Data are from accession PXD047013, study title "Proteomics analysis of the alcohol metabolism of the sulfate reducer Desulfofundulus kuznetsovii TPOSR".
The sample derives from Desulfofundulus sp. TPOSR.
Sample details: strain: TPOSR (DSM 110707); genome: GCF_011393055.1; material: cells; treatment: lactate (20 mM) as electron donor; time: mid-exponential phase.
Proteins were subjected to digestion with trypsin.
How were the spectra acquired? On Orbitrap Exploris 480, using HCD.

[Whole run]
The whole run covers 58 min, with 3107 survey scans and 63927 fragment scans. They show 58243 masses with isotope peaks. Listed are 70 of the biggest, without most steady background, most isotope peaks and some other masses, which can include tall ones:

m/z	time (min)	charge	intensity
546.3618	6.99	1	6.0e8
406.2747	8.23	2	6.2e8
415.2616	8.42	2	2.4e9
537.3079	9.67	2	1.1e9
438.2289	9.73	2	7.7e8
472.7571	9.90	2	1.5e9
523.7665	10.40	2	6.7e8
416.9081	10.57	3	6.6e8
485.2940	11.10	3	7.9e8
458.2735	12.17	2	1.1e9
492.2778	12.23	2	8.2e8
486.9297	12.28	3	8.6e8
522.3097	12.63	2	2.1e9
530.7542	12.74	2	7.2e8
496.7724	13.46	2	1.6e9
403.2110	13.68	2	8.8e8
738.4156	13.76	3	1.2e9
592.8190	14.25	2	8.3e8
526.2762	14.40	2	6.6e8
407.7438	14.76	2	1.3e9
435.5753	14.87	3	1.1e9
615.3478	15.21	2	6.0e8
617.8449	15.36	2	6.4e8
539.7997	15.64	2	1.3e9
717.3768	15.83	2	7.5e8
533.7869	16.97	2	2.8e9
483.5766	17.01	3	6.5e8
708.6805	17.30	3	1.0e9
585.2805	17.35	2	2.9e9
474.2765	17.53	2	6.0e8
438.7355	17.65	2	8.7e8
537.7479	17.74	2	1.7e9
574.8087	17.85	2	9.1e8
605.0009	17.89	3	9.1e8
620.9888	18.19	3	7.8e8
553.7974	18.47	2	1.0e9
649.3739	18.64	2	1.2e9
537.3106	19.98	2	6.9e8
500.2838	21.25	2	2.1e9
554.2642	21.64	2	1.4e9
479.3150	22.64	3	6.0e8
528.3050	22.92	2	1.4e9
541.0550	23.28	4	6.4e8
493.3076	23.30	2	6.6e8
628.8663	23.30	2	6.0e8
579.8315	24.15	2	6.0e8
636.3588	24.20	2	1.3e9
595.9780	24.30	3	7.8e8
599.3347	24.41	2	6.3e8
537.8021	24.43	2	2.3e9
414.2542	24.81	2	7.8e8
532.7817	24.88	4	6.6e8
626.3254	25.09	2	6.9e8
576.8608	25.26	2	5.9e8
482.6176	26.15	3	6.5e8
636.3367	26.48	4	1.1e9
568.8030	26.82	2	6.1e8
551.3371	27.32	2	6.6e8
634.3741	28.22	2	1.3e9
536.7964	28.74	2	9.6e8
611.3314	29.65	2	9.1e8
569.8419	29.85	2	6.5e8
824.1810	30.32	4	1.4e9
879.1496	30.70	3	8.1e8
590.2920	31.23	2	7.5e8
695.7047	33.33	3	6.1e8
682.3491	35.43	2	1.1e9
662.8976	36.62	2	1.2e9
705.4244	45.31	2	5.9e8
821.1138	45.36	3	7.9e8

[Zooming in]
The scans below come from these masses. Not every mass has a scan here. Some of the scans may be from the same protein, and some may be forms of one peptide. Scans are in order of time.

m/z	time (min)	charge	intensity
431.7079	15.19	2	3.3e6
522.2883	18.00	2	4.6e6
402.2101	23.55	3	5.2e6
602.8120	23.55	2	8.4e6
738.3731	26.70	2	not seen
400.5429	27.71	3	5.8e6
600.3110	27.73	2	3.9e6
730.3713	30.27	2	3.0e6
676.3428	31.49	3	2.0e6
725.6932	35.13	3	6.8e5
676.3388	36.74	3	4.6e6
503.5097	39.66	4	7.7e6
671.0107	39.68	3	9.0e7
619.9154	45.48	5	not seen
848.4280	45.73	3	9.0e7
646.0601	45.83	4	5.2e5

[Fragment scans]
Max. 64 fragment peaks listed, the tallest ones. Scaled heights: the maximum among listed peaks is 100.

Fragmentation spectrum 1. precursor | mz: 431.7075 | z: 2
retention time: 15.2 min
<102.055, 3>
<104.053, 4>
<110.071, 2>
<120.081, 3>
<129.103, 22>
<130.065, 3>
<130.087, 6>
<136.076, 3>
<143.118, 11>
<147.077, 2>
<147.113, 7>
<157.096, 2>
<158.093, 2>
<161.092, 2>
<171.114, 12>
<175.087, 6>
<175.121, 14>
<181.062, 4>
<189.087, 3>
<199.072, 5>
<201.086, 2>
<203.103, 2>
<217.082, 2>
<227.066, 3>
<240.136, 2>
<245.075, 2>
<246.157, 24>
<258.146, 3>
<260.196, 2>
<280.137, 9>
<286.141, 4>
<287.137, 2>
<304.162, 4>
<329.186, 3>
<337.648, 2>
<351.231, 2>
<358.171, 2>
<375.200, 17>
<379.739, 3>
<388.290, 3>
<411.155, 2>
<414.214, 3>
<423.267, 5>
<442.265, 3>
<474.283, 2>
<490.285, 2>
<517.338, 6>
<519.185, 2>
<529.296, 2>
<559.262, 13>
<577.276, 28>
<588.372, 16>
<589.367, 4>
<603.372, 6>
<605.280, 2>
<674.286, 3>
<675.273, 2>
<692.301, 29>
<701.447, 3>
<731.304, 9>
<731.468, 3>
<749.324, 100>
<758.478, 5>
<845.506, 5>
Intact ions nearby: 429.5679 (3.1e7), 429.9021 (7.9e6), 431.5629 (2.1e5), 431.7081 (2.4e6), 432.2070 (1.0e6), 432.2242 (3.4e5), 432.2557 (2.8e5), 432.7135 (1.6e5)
Annotated peaks: 175.12: y1, 304.16: y2, 375.20: y3, 577.28: y4, 692.30: y5, 749.32: y6, 171.11: b2, 286.14: b3, 158.09: y1-NH3, 287.14: y2-NH3, 358.17: y3-NH3, 559.26: y4-H2O, 280.14: y4-H2O^2+, 674.29: y5-H2O, 675.27: y5-NH3, 337.65: y5-H2O^2+, 143.12: a2, 258.15: a3, 201.09: int AE, 102.06: immonium E
Candidate: LGDW(+15.99)AER
Conf.: 90%
From: Dissimilatory sulfite reductase beta subunit (SAMN02745219_00873, A0A1M6DA33, Desulfofundulus thermosubterraneus)

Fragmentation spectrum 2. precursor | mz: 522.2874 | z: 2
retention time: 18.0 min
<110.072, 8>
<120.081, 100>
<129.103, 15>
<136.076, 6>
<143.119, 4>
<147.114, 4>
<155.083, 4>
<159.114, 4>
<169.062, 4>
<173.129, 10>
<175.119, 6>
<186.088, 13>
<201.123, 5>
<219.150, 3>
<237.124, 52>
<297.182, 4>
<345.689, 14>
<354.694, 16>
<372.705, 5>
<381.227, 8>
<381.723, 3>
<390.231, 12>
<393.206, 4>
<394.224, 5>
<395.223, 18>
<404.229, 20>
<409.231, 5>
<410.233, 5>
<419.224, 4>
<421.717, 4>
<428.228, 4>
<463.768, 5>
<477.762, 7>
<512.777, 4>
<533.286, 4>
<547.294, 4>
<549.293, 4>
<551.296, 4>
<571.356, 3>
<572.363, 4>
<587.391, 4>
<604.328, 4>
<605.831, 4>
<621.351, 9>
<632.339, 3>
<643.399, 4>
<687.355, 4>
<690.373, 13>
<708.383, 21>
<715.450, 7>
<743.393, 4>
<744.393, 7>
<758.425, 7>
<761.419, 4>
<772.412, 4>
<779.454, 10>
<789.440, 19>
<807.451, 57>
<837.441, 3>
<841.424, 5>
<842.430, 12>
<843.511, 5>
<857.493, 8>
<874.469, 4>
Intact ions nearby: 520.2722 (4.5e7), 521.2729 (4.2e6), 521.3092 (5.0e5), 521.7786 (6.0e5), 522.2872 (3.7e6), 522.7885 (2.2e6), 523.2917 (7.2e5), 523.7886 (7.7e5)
Annotated peaks: none
Candidate: unidentified

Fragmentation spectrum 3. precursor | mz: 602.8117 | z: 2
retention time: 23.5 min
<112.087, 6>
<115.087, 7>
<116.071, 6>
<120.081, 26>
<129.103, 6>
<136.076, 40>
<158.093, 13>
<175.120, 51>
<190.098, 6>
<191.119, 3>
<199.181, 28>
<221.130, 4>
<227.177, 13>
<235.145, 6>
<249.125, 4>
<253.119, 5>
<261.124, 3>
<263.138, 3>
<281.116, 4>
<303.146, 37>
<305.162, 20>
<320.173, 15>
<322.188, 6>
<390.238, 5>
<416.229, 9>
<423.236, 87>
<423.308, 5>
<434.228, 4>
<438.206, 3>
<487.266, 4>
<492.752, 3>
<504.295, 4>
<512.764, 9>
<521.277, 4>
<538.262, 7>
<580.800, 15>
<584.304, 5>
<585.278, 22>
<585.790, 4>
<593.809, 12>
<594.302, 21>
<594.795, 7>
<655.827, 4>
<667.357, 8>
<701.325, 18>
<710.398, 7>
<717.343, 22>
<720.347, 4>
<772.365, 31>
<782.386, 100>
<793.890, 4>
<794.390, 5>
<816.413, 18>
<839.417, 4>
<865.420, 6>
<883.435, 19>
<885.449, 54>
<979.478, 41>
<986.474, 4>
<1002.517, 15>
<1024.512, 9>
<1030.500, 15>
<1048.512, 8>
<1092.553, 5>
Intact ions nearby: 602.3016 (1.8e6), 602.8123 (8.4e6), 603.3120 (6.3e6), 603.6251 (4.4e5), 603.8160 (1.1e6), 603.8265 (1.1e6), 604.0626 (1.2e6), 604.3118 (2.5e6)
Annotated peaks: 175.12: y1, 322.19: y2, 423.24: y3, 538.26: y4, 701.33: y5, 772.37: y6, 885.45: y7, 521.28: y8^2+, 320.17: b2, 504.30: b4, 667.36: b5, 782.39: b6, 883.44: b7, 1030.50: b8, 158.09: y1-NH3, 305.16: y2-NH3, 261.12: y4-NH3^2+, 512.76: y8-NH3^2+, 303.15: b2-NH3, 416.23: b3-NH3, 487.27: b4-NH3, 865.42: b7-H2O, 593.81: precursor-H2O^2+, 594.30: precursor-NH3^2+, 221.13: int TF-CO, 249.13: int TF, 112.09: immonium R-NH3, 120.08: immonium F, 136.08: immonium Y
Candidate: YRLAYDTFR
Conf.: 99%
From: Dissimilatory sulfite reductase beta subunit (SAMN02745219_00873, A0A1M6DA33, Desulfofundulus thermosubterraneus)

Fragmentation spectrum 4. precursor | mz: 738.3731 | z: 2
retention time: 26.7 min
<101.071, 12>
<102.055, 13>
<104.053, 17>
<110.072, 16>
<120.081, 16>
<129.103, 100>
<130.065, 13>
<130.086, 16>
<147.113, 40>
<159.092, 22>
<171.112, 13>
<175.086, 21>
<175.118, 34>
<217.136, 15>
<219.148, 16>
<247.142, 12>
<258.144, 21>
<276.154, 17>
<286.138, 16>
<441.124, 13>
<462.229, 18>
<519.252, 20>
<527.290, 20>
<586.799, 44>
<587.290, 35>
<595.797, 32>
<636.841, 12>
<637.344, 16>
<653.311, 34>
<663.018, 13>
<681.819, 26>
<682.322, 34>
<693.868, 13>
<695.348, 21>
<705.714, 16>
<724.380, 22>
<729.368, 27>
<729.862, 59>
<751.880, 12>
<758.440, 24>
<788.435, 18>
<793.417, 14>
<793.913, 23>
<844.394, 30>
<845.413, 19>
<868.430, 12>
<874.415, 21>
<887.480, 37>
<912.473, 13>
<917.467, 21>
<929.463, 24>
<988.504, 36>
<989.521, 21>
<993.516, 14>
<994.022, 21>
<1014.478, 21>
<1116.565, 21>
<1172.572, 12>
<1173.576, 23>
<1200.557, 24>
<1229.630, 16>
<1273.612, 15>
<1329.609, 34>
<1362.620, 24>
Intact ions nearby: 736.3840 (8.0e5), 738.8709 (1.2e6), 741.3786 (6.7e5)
Relative to scan 1, the neutral mass is about 613.33 Da heavier. Recurring here: scan 1's b2 and b3. Shifted by that mass: scan 1's y1 to 788.44 (y6 here).
Annotated peaks: 147.11: y1, 276.15: y2, 462.23: y3, 519.25: y4, 788.44: y6, 917.47: y7, 988.50: y8, 595.80: y9^2+, 653.31: y10^2+, 1362.62: y11, 681.82: y11^2+, 171.11: b2, 286.14: b3, 844.39: b7, 1014.48: b9, 1200.56: b10, 1329.61: b11, 129.10: y1-H2O, 130.09: y1-NH3, 1172.57: y9-H2O, 1173.58: y9-NH3, 586.80: y9-H2O^2+, 587.29: y9-NH3^2+, 258.14: a3, 729.37: precursor-H2O^2+, 729.86: precursor-NH3^2+, 102.06: immonium E, 159.09: immonium W, 682.32: y11^2+ 13C
Candidate: LGDW(+15.99)AERIGWEK
Conf.: 90%
From: Dissimilatory sulfite reductase beta subunit (SAMN02745219_00873, A0A1M6DA33, Desulfofundulus thermosubterraneus)

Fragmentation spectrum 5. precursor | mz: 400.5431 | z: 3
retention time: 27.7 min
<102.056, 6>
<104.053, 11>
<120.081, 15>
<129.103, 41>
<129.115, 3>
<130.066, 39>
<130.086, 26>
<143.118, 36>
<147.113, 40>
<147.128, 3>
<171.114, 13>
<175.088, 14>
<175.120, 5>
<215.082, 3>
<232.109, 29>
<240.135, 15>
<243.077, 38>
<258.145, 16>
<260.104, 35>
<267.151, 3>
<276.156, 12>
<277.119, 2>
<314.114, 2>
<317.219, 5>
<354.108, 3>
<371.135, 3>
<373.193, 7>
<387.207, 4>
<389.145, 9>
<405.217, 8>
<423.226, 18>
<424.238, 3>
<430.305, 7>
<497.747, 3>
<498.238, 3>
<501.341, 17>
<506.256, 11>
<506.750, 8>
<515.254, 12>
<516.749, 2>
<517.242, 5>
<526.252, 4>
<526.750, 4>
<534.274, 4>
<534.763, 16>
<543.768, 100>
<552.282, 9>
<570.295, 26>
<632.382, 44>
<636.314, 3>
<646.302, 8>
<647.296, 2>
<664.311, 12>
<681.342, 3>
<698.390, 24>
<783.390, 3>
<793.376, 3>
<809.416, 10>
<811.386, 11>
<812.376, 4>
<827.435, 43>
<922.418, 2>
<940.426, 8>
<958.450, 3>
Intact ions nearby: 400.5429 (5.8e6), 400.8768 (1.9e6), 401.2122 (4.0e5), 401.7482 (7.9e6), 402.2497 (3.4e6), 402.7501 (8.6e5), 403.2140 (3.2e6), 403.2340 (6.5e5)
Annotated peaks: 147.11: y1, 276.16: y2, 423.23: y3, 570.30: y4, 698.39: y5, 827.44: y6, 515.25: y7^2+, 543.77: y8^2+, 171.11: b2, 373.19: b3, 129.10: y1-H2O, 130.09: y1-NH3, 258.15: y2-H2O, 405.22: y3-H2O, 552.28: y4-H2O, 809.42: y6-H2O, 506.26: y7-H2O^2+, 506.75: y7-NH3^2+, 534.76: y8-H2O^2+, 143.12: a2, 232.11: int GW(+15.99)-CO, 260.10: int GW(+15.99), 277.12: int FE, 371.14: int GW(+15.99)E-H2O, 389.15: int GW(+15.99)E, 517.24: int GW(+15.99)EK, 102.06: immonium E, 120.08: immonium F
Candidate: IGW(+15.99)EKFFEK
Conf.: 90%
From: Dissimilatory sulfite reductase beta subunit (SAMN02745219_00873, A0A1M6DA33, Desulfofundulus thermosubterraneus)

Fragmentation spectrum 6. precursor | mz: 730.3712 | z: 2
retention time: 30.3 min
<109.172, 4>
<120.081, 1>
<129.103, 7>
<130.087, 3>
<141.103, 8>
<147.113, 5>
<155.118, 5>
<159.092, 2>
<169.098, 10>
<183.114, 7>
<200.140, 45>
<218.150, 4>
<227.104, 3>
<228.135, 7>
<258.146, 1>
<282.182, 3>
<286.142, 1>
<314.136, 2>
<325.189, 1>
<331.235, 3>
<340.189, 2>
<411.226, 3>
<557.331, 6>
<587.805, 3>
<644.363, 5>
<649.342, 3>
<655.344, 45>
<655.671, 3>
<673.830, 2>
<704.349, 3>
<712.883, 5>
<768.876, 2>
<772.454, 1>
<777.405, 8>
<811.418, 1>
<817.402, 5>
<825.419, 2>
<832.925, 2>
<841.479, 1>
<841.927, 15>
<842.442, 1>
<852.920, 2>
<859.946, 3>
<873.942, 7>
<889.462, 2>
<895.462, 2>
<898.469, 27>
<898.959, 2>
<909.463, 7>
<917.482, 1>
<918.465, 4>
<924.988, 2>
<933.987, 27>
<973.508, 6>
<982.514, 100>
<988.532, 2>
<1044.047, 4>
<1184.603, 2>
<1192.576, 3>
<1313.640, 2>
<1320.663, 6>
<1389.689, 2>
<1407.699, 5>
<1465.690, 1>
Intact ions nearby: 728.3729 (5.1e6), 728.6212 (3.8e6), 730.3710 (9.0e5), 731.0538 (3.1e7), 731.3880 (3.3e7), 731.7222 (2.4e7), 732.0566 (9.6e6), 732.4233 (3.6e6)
Relative to scan 4, this peptide measures about 16.00 Da lighter. Shared peaks include that scan's b3, y1 and y7. Moved by the same mass, divided by the ion's charge: scan 4's y9^2+ to 587.81, y11^2+ to 673.83.
Annotated peaks: 147.11: y1, 917.48: y7, 988.53: y8, 587.81: y9^2+, 673.83: y11^2+, 286.14: b3, 1184.60: b10, 1313.64: b11, 129.10: y1-H2O, 130.09: y1-NH3, 258.15: a3, 159.09: immonium W
Candidate: LGDWAERIGWEK
Conf.: 90%
From: Dissimilatory sulfite reductase beta subunit (SAMN02745219_00873, A0A1M6DA33, Desulfofundulus thermosubterraneus)
Probably co-isolated: NLPALEEGERYFKSPEIAK [z=3] - 218.15: y2, 228.14: b2, 325.19: b3, 331.24: y3, 557.33: y5, 644.36: y6

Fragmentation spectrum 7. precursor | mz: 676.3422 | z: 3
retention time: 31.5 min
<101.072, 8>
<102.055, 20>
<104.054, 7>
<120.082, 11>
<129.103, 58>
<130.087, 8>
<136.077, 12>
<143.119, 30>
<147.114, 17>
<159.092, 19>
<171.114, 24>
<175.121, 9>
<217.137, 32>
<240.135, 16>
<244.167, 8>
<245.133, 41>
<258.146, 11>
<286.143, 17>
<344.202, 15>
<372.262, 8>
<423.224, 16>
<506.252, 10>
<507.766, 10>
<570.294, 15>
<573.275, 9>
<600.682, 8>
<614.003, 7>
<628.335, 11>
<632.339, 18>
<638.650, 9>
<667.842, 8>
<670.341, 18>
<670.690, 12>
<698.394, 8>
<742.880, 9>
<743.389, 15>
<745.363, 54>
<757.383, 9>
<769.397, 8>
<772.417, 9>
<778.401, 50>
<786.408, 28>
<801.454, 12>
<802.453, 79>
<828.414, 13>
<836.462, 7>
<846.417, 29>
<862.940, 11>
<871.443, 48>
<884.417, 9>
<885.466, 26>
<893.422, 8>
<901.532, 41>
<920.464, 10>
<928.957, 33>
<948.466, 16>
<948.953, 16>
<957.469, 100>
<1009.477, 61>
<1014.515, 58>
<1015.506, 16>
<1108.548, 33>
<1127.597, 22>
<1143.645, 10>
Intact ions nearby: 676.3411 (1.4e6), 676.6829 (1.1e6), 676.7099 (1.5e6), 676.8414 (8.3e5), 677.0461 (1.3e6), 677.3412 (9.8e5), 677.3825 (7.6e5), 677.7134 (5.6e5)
Annotated peaks: 147.11: y1, 423.22: y3, 570.29: y4, 698.39: y5, 742.88: y11^2+, 778.40: y12^2+, 871.44: y13^2+, 928.96: y14^2+, 957.47: y15^2+, 638.65: y15^3+, 171.11: b2, 286.14: b3, 828.41: b7, 129.10: y1-H2O, 130.09: y1-NH3, 506.25: y7-H2O^2+, 769.40: y12-H2O^2+, 862.94: y13-NH3^2+, 948.47: y15-H2O^2+, 948.95: y15-NH3^2+, 143.12: a2, 258.15: a3, 670.34: precursor-H2O^3+, 102.06: immonium E, 120.08: immonium F, 159.09: immonium W, 743.39: y11^2+ 13C
Candidate: LGDWAERIGW(+15.99)EKFFEK
Conf.: 45%
From: Dissimilatory sulfite reductase beta subunit (SAMN02745219_00873, A0A1M6DA33, Desulfofundulus thermosubterraneus), if the peptide is right

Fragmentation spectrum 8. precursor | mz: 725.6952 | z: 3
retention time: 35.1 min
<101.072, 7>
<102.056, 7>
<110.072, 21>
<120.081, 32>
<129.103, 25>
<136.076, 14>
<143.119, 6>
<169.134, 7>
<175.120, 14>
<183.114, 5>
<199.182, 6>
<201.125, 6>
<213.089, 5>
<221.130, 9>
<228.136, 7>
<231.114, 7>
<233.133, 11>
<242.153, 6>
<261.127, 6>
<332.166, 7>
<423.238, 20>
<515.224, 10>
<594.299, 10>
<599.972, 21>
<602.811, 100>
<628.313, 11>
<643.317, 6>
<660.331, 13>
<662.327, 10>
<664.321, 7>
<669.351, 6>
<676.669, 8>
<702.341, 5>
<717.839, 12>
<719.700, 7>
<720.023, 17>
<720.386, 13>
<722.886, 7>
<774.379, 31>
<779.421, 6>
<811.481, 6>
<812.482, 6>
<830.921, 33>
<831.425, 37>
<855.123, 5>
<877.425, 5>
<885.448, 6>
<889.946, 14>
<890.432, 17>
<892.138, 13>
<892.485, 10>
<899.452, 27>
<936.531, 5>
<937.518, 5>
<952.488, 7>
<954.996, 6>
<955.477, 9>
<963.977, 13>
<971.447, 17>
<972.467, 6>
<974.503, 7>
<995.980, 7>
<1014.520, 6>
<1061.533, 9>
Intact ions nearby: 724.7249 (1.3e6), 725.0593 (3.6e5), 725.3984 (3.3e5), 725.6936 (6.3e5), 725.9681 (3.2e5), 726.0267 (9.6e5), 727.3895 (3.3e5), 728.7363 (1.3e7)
Against scan 3, this peptide measures about 970.45 Da heavier. The peaks in common include that scan's y1, y3 and y7.
Annotated peaks: 175.12: y1, 423.24: y3, 885.45: y7, 602.81: y9^2+, 660.33: y10^2+, 717.84: y11^2+, 774.38: y12^2+, 830.92: y13^2+, 899.45: y14^2+, 599.97: y14^3+, 963.98: y15^2+, 676.67: y16^3+, 515.22: b4, 628.31: b5, 971.45: b8, 702.34: b11^2+, 594.30: y9-NH3^2+, 890.43: y14-H2O^2+, 231.11: b2-H2O, 221.13: a2, 720.02: precursor-NH3^3+, 102.06: immonium E, 110.07: immonium H, 120.08: immonium F, 136.08: immonium Y, 831.43: y13^2+ 13C
Candidate: FTEHLIDDYRLAYDTFR
Conf.: 99%
From: Dissimilatory sulfite reductase beta subunit (SAMN02745219_00873, A0A1M6DA33, Desulfofundulus thermosubterraneus)

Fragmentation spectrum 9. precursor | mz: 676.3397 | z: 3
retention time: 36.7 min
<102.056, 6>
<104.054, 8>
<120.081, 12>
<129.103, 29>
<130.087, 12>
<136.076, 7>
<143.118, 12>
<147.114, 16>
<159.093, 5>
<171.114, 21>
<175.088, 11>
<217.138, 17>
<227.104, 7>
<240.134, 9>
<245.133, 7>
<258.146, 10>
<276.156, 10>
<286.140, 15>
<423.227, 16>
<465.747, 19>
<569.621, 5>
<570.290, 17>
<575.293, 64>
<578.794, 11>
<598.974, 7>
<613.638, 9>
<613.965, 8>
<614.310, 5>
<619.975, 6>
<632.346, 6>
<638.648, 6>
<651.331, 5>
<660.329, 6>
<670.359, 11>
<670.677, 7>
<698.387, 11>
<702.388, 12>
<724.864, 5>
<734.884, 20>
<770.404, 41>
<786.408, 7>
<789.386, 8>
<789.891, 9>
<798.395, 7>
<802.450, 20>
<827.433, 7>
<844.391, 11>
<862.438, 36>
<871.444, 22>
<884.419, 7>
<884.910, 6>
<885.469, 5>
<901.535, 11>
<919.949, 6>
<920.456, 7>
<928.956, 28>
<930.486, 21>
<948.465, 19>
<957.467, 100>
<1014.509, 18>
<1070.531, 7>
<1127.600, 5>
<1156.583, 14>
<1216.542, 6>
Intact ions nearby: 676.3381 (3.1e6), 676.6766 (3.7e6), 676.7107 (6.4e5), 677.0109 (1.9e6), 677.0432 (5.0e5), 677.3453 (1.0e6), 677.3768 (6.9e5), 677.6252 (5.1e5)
Against scan 4, the neutral mass is about 551.27 Da heavier. Shared peaks include that scan's b2, b3, b7, y1 and y2. Shifted by that mass, divided by the ion's charge: scan 4's y4 to 1070.53 (y8 here), y9^2+ to 871.44 (y13^2+ here), y10^2+ to 928.96 (y14^2+ here).
Annotated peaks: 147.11: y1, 276.16: y2, 423.23: y3, 570.29: y4, 698.39: y5, 827.43: y6, 1070.53: y8, 670.36: y10^2+, 734.88: y11^2+, 770.40: y12^2+, 871.44: y13^2+, 928.96: y14^2+, 638.65: y15^3+, 171.11: b2, 286.14: b3, 844.39: b7, 957.47: b8, 1014.51: b9, 129.10: y1-H2O, 130.09: y1-NH3, 862.44: y13-H2O^2+, 919.95: y14-H2O^2+, 920.46: y14-NH3^2+, 948.47: y15-H2O^2+, 143.12: a2, 258.15: a3, 102.06: immonium E, 120.08: immonium F, 159.09: immonium W
Candidate: LGDW(+15.99)AERIGWEKFFEK
Conf.: 90%
From: Dissimilatory sulfite reductase beta subunit (SAMN02745219_00873, A0A1M6DA33, Desulfofundulus thermosubterraneus)

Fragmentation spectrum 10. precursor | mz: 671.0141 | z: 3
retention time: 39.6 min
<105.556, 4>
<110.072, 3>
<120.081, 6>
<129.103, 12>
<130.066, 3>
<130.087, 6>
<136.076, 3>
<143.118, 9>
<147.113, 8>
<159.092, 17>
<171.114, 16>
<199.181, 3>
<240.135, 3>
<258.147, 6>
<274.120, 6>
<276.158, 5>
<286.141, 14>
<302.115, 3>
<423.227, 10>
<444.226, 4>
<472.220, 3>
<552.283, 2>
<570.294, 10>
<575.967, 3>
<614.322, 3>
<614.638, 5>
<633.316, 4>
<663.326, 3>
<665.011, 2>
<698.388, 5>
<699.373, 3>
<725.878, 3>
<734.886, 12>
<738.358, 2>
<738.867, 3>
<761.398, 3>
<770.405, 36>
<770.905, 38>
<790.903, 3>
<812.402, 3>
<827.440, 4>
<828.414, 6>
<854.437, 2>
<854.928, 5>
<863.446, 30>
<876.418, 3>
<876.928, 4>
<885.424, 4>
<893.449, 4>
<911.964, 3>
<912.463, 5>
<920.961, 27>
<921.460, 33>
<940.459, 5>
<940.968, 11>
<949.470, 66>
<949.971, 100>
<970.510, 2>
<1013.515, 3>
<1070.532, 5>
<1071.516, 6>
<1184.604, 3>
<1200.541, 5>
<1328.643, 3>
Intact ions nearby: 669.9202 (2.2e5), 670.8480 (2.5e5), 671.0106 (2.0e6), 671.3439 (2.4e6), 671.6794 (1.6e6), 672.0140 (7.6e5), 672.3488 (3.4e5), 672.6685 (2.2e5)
Against scan 9, this peptide measures about 15.98 Da lighter. Shared peaks include that scan's y2, y3, y4, y5, y6, y8, y11^2+ and y12^2+. Shifted by that mass, divided by the ion's charge: scan 9's b7 to 828.41, y13^2+ to 863.45, y14^2+ to 920.96, y15^3+ to 633.32.
Annotated peaks: 147.11: y1, 276.16: y2, 423.23: y3, 570.29: y4, 698.39: y5, 827.44: y6, 1013.52: y7, 1070.53: y8, 734.89: y11^2+, 770.41: y12^2+, 863.45: y13^2+, 575.97: y13^3+, 920.96: y14^2+, 949.47: y15^2+, 633.32: y15^3+, 171.11: b2, 286.14: b3, 472.22: b4, 828.41: b7, 1184.60: b10, 129.10: y1-H2O, 130.09: y1-NH3, 130.07: y2-NH3^2+, 552.28: y4-H2O, 725.88: y11-H2O^2+, 761.40: y12-H2O^2+, 854.44: y13-H2O^2+, 854.93: y13-NH3^2+, 911.96: y14-H2O^2+, 940.46: y15-H2O^2+, 940.97: y15-NH3^2+, 143.12: a2, 258.15: a3, 444.23: a4, 665.01: precursor-H2O^3+, 274.12: int DW-CO, 302.12: int DW, 120.08: immonium F, 159.09: immonium W, 770.91: y12^2+ 13C, 912.46: y14-H2O^2+ 13C, 921.46: y14^2+ 13C, 949.97: y15^2+ 13C
Candidate: LGDWAERIGWEKFFEK
Conf.: 90%
From: Dissimilatory sulfite reductase beta subunit (SAMN02745219_00873, A0A1M6DA33, Desulfofundulus thermosubterraneus)

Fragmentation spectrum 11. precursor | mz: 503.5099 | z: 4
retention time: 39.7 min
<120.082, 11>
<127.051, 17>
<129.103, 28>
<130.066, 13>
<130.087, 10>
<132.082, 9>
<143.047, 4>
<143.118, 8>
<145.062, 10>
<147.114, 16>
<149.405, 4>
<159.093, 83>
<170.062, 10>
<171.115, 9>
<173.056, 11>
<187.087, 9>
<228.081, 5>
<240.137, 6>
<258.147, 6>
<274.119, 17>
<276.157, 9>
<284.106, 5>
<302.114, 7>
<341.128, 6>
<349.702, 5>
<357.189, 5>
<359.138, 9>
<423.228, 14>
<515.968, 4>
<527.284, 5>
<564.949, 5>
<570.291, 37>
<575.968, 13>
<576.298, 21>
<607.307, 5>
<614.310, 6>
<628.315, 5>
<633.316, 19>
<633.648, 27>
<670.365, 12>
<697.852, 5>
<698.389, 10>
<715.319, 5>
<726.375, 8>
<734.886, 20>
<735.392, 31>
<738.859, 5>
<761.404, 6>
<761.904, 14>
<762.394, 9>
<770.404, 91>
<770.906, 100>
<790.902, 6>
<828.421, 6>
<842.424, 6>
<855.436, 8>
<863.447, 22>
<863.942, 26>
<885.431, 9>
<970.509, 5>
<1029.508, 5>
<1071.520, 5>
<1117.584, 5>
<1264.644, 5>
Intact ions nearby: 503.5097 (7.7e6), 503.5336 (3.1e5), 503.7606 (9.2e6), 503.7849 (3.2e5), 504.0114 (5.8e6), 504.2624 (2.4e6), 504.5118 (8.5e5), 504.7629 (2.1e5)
Same neutral mass as scan 10, at another charge and at about the same time. The peaks in common include scan 10's y3, y4, y5, y11^2+, y12^2+, y13^2+, y13^3+ and y15^3+.
Annotated peaks: 147.11: y1, 276.16: y2, 423.23: y3, 570.29: y4, 698.39: y5, 349.70: y5^2+, 670.37: y10^2+, 734.89: y11^2+, 770.40: y12^2+, 863.45: y13^2+, 575.97: y13^3+, 614.31: y14^3+, 633.32: y15^3+, 171.12: b2, 129.10: y1-H2O, 130.09: y1-NH3, 130.07: y2-NH3^2+, 726.38: y11-NH3^2+, 761.40: y12-H2O^2+, 143.12: a2, 258.15: a3, 145.06: int GD-CO, 173.06: int GD, 274.12: int DW-CO, 302.11: int DW, 357.19: int AER, 359.14: int GDW, 120.08: immonium F, 159.09: immonium W, 576.30: y13^3+ 13C, 633.65: y15^3+ 13C, 735.39: y11^2+ 13C, 770.91: y12^2+ 13C, 863.94: y13^2+ 13C
Candidate: LGDWAERIGWEKFFEK
Conf.: 99%
From: Dissimilatory sulfite reductase beta subunit (SAMN02745219_00873, A0A1M6DA33, Desulfofundulus thermosubterraneus)

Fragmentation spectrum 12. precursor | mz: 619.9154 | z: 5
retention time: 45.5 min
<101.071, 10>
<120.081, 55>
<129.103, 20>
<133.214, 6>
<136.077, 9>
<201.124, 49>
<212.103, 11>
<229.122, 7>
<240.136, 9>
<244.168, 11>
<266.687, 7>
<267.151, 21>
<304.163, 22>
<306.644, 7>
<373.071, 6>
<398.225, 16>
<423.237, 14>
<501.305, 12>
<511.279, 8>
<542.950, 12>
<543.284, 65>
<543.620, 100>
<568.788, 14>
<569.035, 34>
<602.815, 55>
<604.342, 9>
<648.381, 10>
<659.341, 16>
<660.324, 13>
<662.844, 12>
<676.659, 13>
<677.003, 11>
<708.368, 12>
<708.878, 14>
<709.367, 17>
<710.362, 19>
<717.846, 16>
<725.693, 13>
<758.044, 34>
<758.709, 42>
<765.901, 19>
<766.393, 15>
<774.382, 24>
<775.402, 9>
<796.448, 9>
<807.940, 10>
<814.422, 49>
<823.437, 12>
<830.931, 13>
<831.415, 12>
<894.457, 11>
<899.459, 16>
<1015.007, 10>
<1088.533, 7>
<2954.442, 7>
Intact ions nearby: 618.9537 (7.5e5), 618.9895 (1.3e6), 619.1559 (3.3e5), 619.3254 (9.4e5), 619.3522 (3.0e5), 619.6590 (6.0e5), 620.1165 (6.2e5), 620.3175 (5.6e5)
Annotated peaks: 423.24: y3, 602.82: y9^2+, 660.32: y10^2+, 774.38: y12^2+, 899.46: y14^2+, 676.66: y16^3+, 725.69: y17^3+, 758.04: y18^3+, 710.36: b6, 823.44: b7, 717.85: b12^2+, 830.93: b14^2+, 765.90: b13-NH3^2+, 267.15: a2, 120.08: immonium F, 136.08: immonium Y
Candidate: FFEKTGIPFTEHLIDDYRLAYDTFR as its M+1 isotope
Conf.: 90%
From: Dissimilatory sulfite reductase beta subunit (SAMN02745219_00873, A0A1M6DA33, Desulfofundulus thermosubterraneus)

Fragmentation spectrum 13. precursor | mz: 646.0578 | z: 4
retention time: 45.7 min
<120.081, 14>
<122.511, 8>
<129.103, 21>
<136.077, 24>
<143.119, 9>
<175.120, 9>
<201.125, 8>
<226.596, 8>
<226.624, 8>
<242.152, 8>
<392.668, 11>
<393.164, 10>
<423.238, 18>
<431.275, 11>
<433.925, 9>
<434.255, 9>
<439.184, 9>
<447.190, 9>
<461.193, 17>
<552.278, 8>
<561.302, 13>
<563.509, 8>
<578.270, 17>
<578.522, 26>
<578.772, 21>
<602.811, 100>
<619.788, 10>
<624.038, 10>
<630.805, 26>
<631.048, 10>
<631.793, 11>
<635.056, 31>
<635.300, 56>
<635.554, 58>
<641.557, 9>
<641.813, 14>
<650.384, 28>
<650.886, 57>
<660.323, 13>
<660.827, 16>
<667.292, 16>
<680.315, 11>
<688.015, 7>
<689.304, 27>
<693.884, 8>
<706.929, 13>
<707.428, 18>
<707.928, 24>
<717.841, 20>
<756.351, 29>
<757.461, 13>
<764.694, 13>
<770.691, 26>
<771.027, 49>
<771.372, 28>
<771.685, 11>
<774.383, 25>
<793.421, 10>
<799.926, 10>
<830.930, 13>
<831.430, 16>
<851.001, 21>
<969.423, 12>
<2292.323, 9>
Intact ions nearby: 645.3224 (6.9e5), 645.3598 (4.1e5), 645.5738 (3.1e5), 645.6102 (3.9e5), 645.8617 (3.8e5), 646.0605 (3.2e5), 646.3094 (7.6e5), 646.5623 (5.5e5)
Annotated peaks: 175.12: y1, 423.24: y3, 602.81: y9^2+, 660.32: y10^2+, 717.84: y11^2+, 774.38: y12^2+, 830.93: y13^2+, 770.69: y18^3+, 578.27: y18^4+, 461.19: b8^2+, 631.79: b11^2+, 689.30: b12^2+, 641.56: precursor-H2O^4+, 641.81: precursor-NH3^4+, 120.08: immonium F, 136.08: immonium Y, 578.52: y18^4+ 13C, 578.77: y18^4+ 13C2, 660.83: y10^2+ 13C, 771.03: y18^3+ 13C, 831.43: y13^2+ 13C
Candidate: TGIPFTEHLIDDYRLAYDTFR with a calcium ion in place of two protons (+37.947 Da) (unlocalised)
Conf.: 40%
From: Dissimilatory sulfite reductase beta subunit (SAMN02745219_00873, A0A1M6DA33, Desulfofundulus thermosubterraneus), if the peptide is right

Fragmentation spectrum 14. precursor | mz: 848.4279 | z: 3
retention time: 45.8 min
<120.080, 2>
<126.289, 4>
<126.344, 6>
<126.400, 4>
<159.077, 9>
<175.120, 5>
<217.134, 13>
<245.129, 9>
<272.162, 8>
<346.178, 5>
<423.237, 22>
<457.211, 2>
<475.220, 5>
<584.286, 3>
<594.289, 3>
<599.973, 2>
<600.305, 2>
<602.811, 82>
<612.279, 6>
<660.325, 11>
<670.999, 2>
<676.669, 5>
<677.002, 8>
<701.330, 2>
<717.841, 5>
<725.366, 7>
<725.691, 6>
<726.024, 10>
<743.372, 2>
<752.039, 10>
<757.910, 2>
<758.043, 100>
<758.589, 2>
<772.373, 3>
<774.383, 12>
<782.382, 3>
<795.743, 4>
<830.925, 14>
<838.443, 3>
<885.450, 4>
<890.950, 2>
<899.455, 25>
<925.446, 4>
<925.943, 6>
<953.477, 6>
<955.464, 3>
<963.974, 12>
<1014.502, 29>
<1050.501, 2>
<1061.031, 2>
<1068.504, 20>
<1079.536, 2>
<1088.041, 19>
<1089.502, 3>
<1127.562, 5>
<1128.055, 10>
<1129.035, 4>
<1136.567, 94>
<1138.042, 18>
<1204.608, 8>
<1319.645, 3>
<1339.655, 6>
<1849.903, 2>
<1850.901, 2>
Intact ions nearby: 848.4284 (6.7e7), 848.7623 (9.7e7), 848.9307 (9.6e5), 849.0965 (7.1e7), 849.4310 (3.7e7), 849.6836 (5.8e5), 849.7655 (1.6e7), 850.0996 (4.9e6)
Compared with scan 8, the neutral mass is about 368.20 Da heavier. Shared peaks include scan 8's y7, y9^2+, y10^2+, y11^2+, y12^2+, y13^2+, y14^2+ and y15^2+. Moved by the same mass: scan 8's b8 to 1339.66 (b12 here).
Annotated peaks: 175.12: y1, 423.24: y3, 701.33: y5, 772.37: y6, 885.45: y7, 1204.61: y9, 602.81: y9^2+, 1319.65: y10, 660.33: y10^2+, 717.84: y11^2+, 774.38: y12^2+, 830.93: y13^2+, 899.46: y14^2+, 963.97: y15^2+, 1014.50: y16^2+, 1088.04: y17^2+, 1136.57: y18^2+, 758.04: y18^3+, 795.74: y19^3+, 159.08: b2, 272.16: b3, 1339.66: b12, 1061.03: b18^2+, 890.95: y14-NH3^2+, 955.46: y15-NH3^2+, 1127.56: y18-H2O^2+, 1128.06: y18-NH3^2+, 217.13: int PF-CO, 245.13: int PF, 346.18: int PFT, 475.22: int PFTE, 612.28: int PFTEH, 725.37: int PFTEHL, 120.08: immonium F
Candidate: TGIPFTEHLIDDYRLAYDTFR
Conf.: 99%
From: Dissimilatory sulfite reductase beta subunit (SAMN02745219_00873, A0A1M6DA33, Desulfofundulus thermosubterraneus)

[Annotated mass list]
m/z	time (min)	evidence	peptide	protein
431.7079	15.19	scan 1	LGDW(+15.99)AER	Dissimilatory sulfite reductase beta subunit (A0A1M6DA33)
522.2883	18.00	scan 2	unassigned	-
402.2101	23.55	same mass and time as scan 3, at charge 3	YRLAYDTFR	Dissimilatory sulfite reductase beta subunit (A0A1M6DA33)
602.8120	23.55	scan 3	YRLAYDTFR	Dissimilatory sulfite reductase beta subunit (A0A1M6DA33)
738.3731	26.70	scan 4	LGDW(+15.99)AERIGWEK	Dissimilatory sulfite reductase beta subunit (A0A1M6DA33)
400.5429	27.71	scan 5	IGW(+15.99)EKFFEK	Dissimilatory sulfite reductase beta subunit (A0A1M6DA33)
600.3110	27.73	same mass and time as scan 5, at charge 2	IGW(+15.99)EKFFEK	Dissimilatory sulfite reductase beta subunit (A0A1M6DA33)
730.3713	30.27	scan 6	LGDWAERIGWEK	Dissimilatory sulfite reductase beta subunit (A0A1M6DA33)
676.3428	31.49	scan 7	LGDWAERIGW(+15.99)EKFFEK (only a guess)	Dissimilatory sulfite reductase beta subunit (A0A1M6DA33), if the peptide is right
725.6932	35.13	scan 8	FTEHLIDDYRLAYDTFR	Dissimilatory sulfite reductase beta subunit (A0A1M6DA33)
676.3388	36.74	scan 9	LGDW(+15.99)AERIGWEKFFEK	Dissimilatory sulfite reductase beta subunit (A0A1M6DA33)
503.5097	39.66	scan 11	LGDWAERIGWEKFFEK	Dissimilatory sulfite reductase beta subunit (A0A1M6DA33)
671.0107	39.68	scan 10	LGDWAERIGWEKFFEK	Dissimilatory sulfite reductase beta subunit (A0A1M6DA33)
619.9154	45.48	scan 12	FFEKTGIPFTEHLIDDYRLAYDTFR as its M+1 isotope	Dissimilatory sulfite reductase beta subunit (A0A1M6DA33)
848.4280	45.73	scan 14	TGIPFTEHLIDDYRLAYDTFR	Dissimilatory sulfite reductase beta subunit (A0A1M6DA33)
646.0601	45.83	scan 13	TGIPFTEHLIDDYRLAYDTFR and a calcium ion in place of two protons (+37.947 Da), position not fixed by the fragments (only a guess)	Dissimilatory sulfite reductase beta subunit (A0A1M6DA33), if the peptide is right

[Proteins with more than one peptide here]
- Scans 1, 3, 4, 5, 6, 8, 9, 10, 11, 12 and 14: 8 peptides of Dissimilatory sulfite reductase beta subunit (SAMN02745219_00873, A0A1M6DA33, Desulfofundulus thermosubterraneus). These scans cover residues 337-373 of its 395 residues. Scans 7 and 13 may belong here too.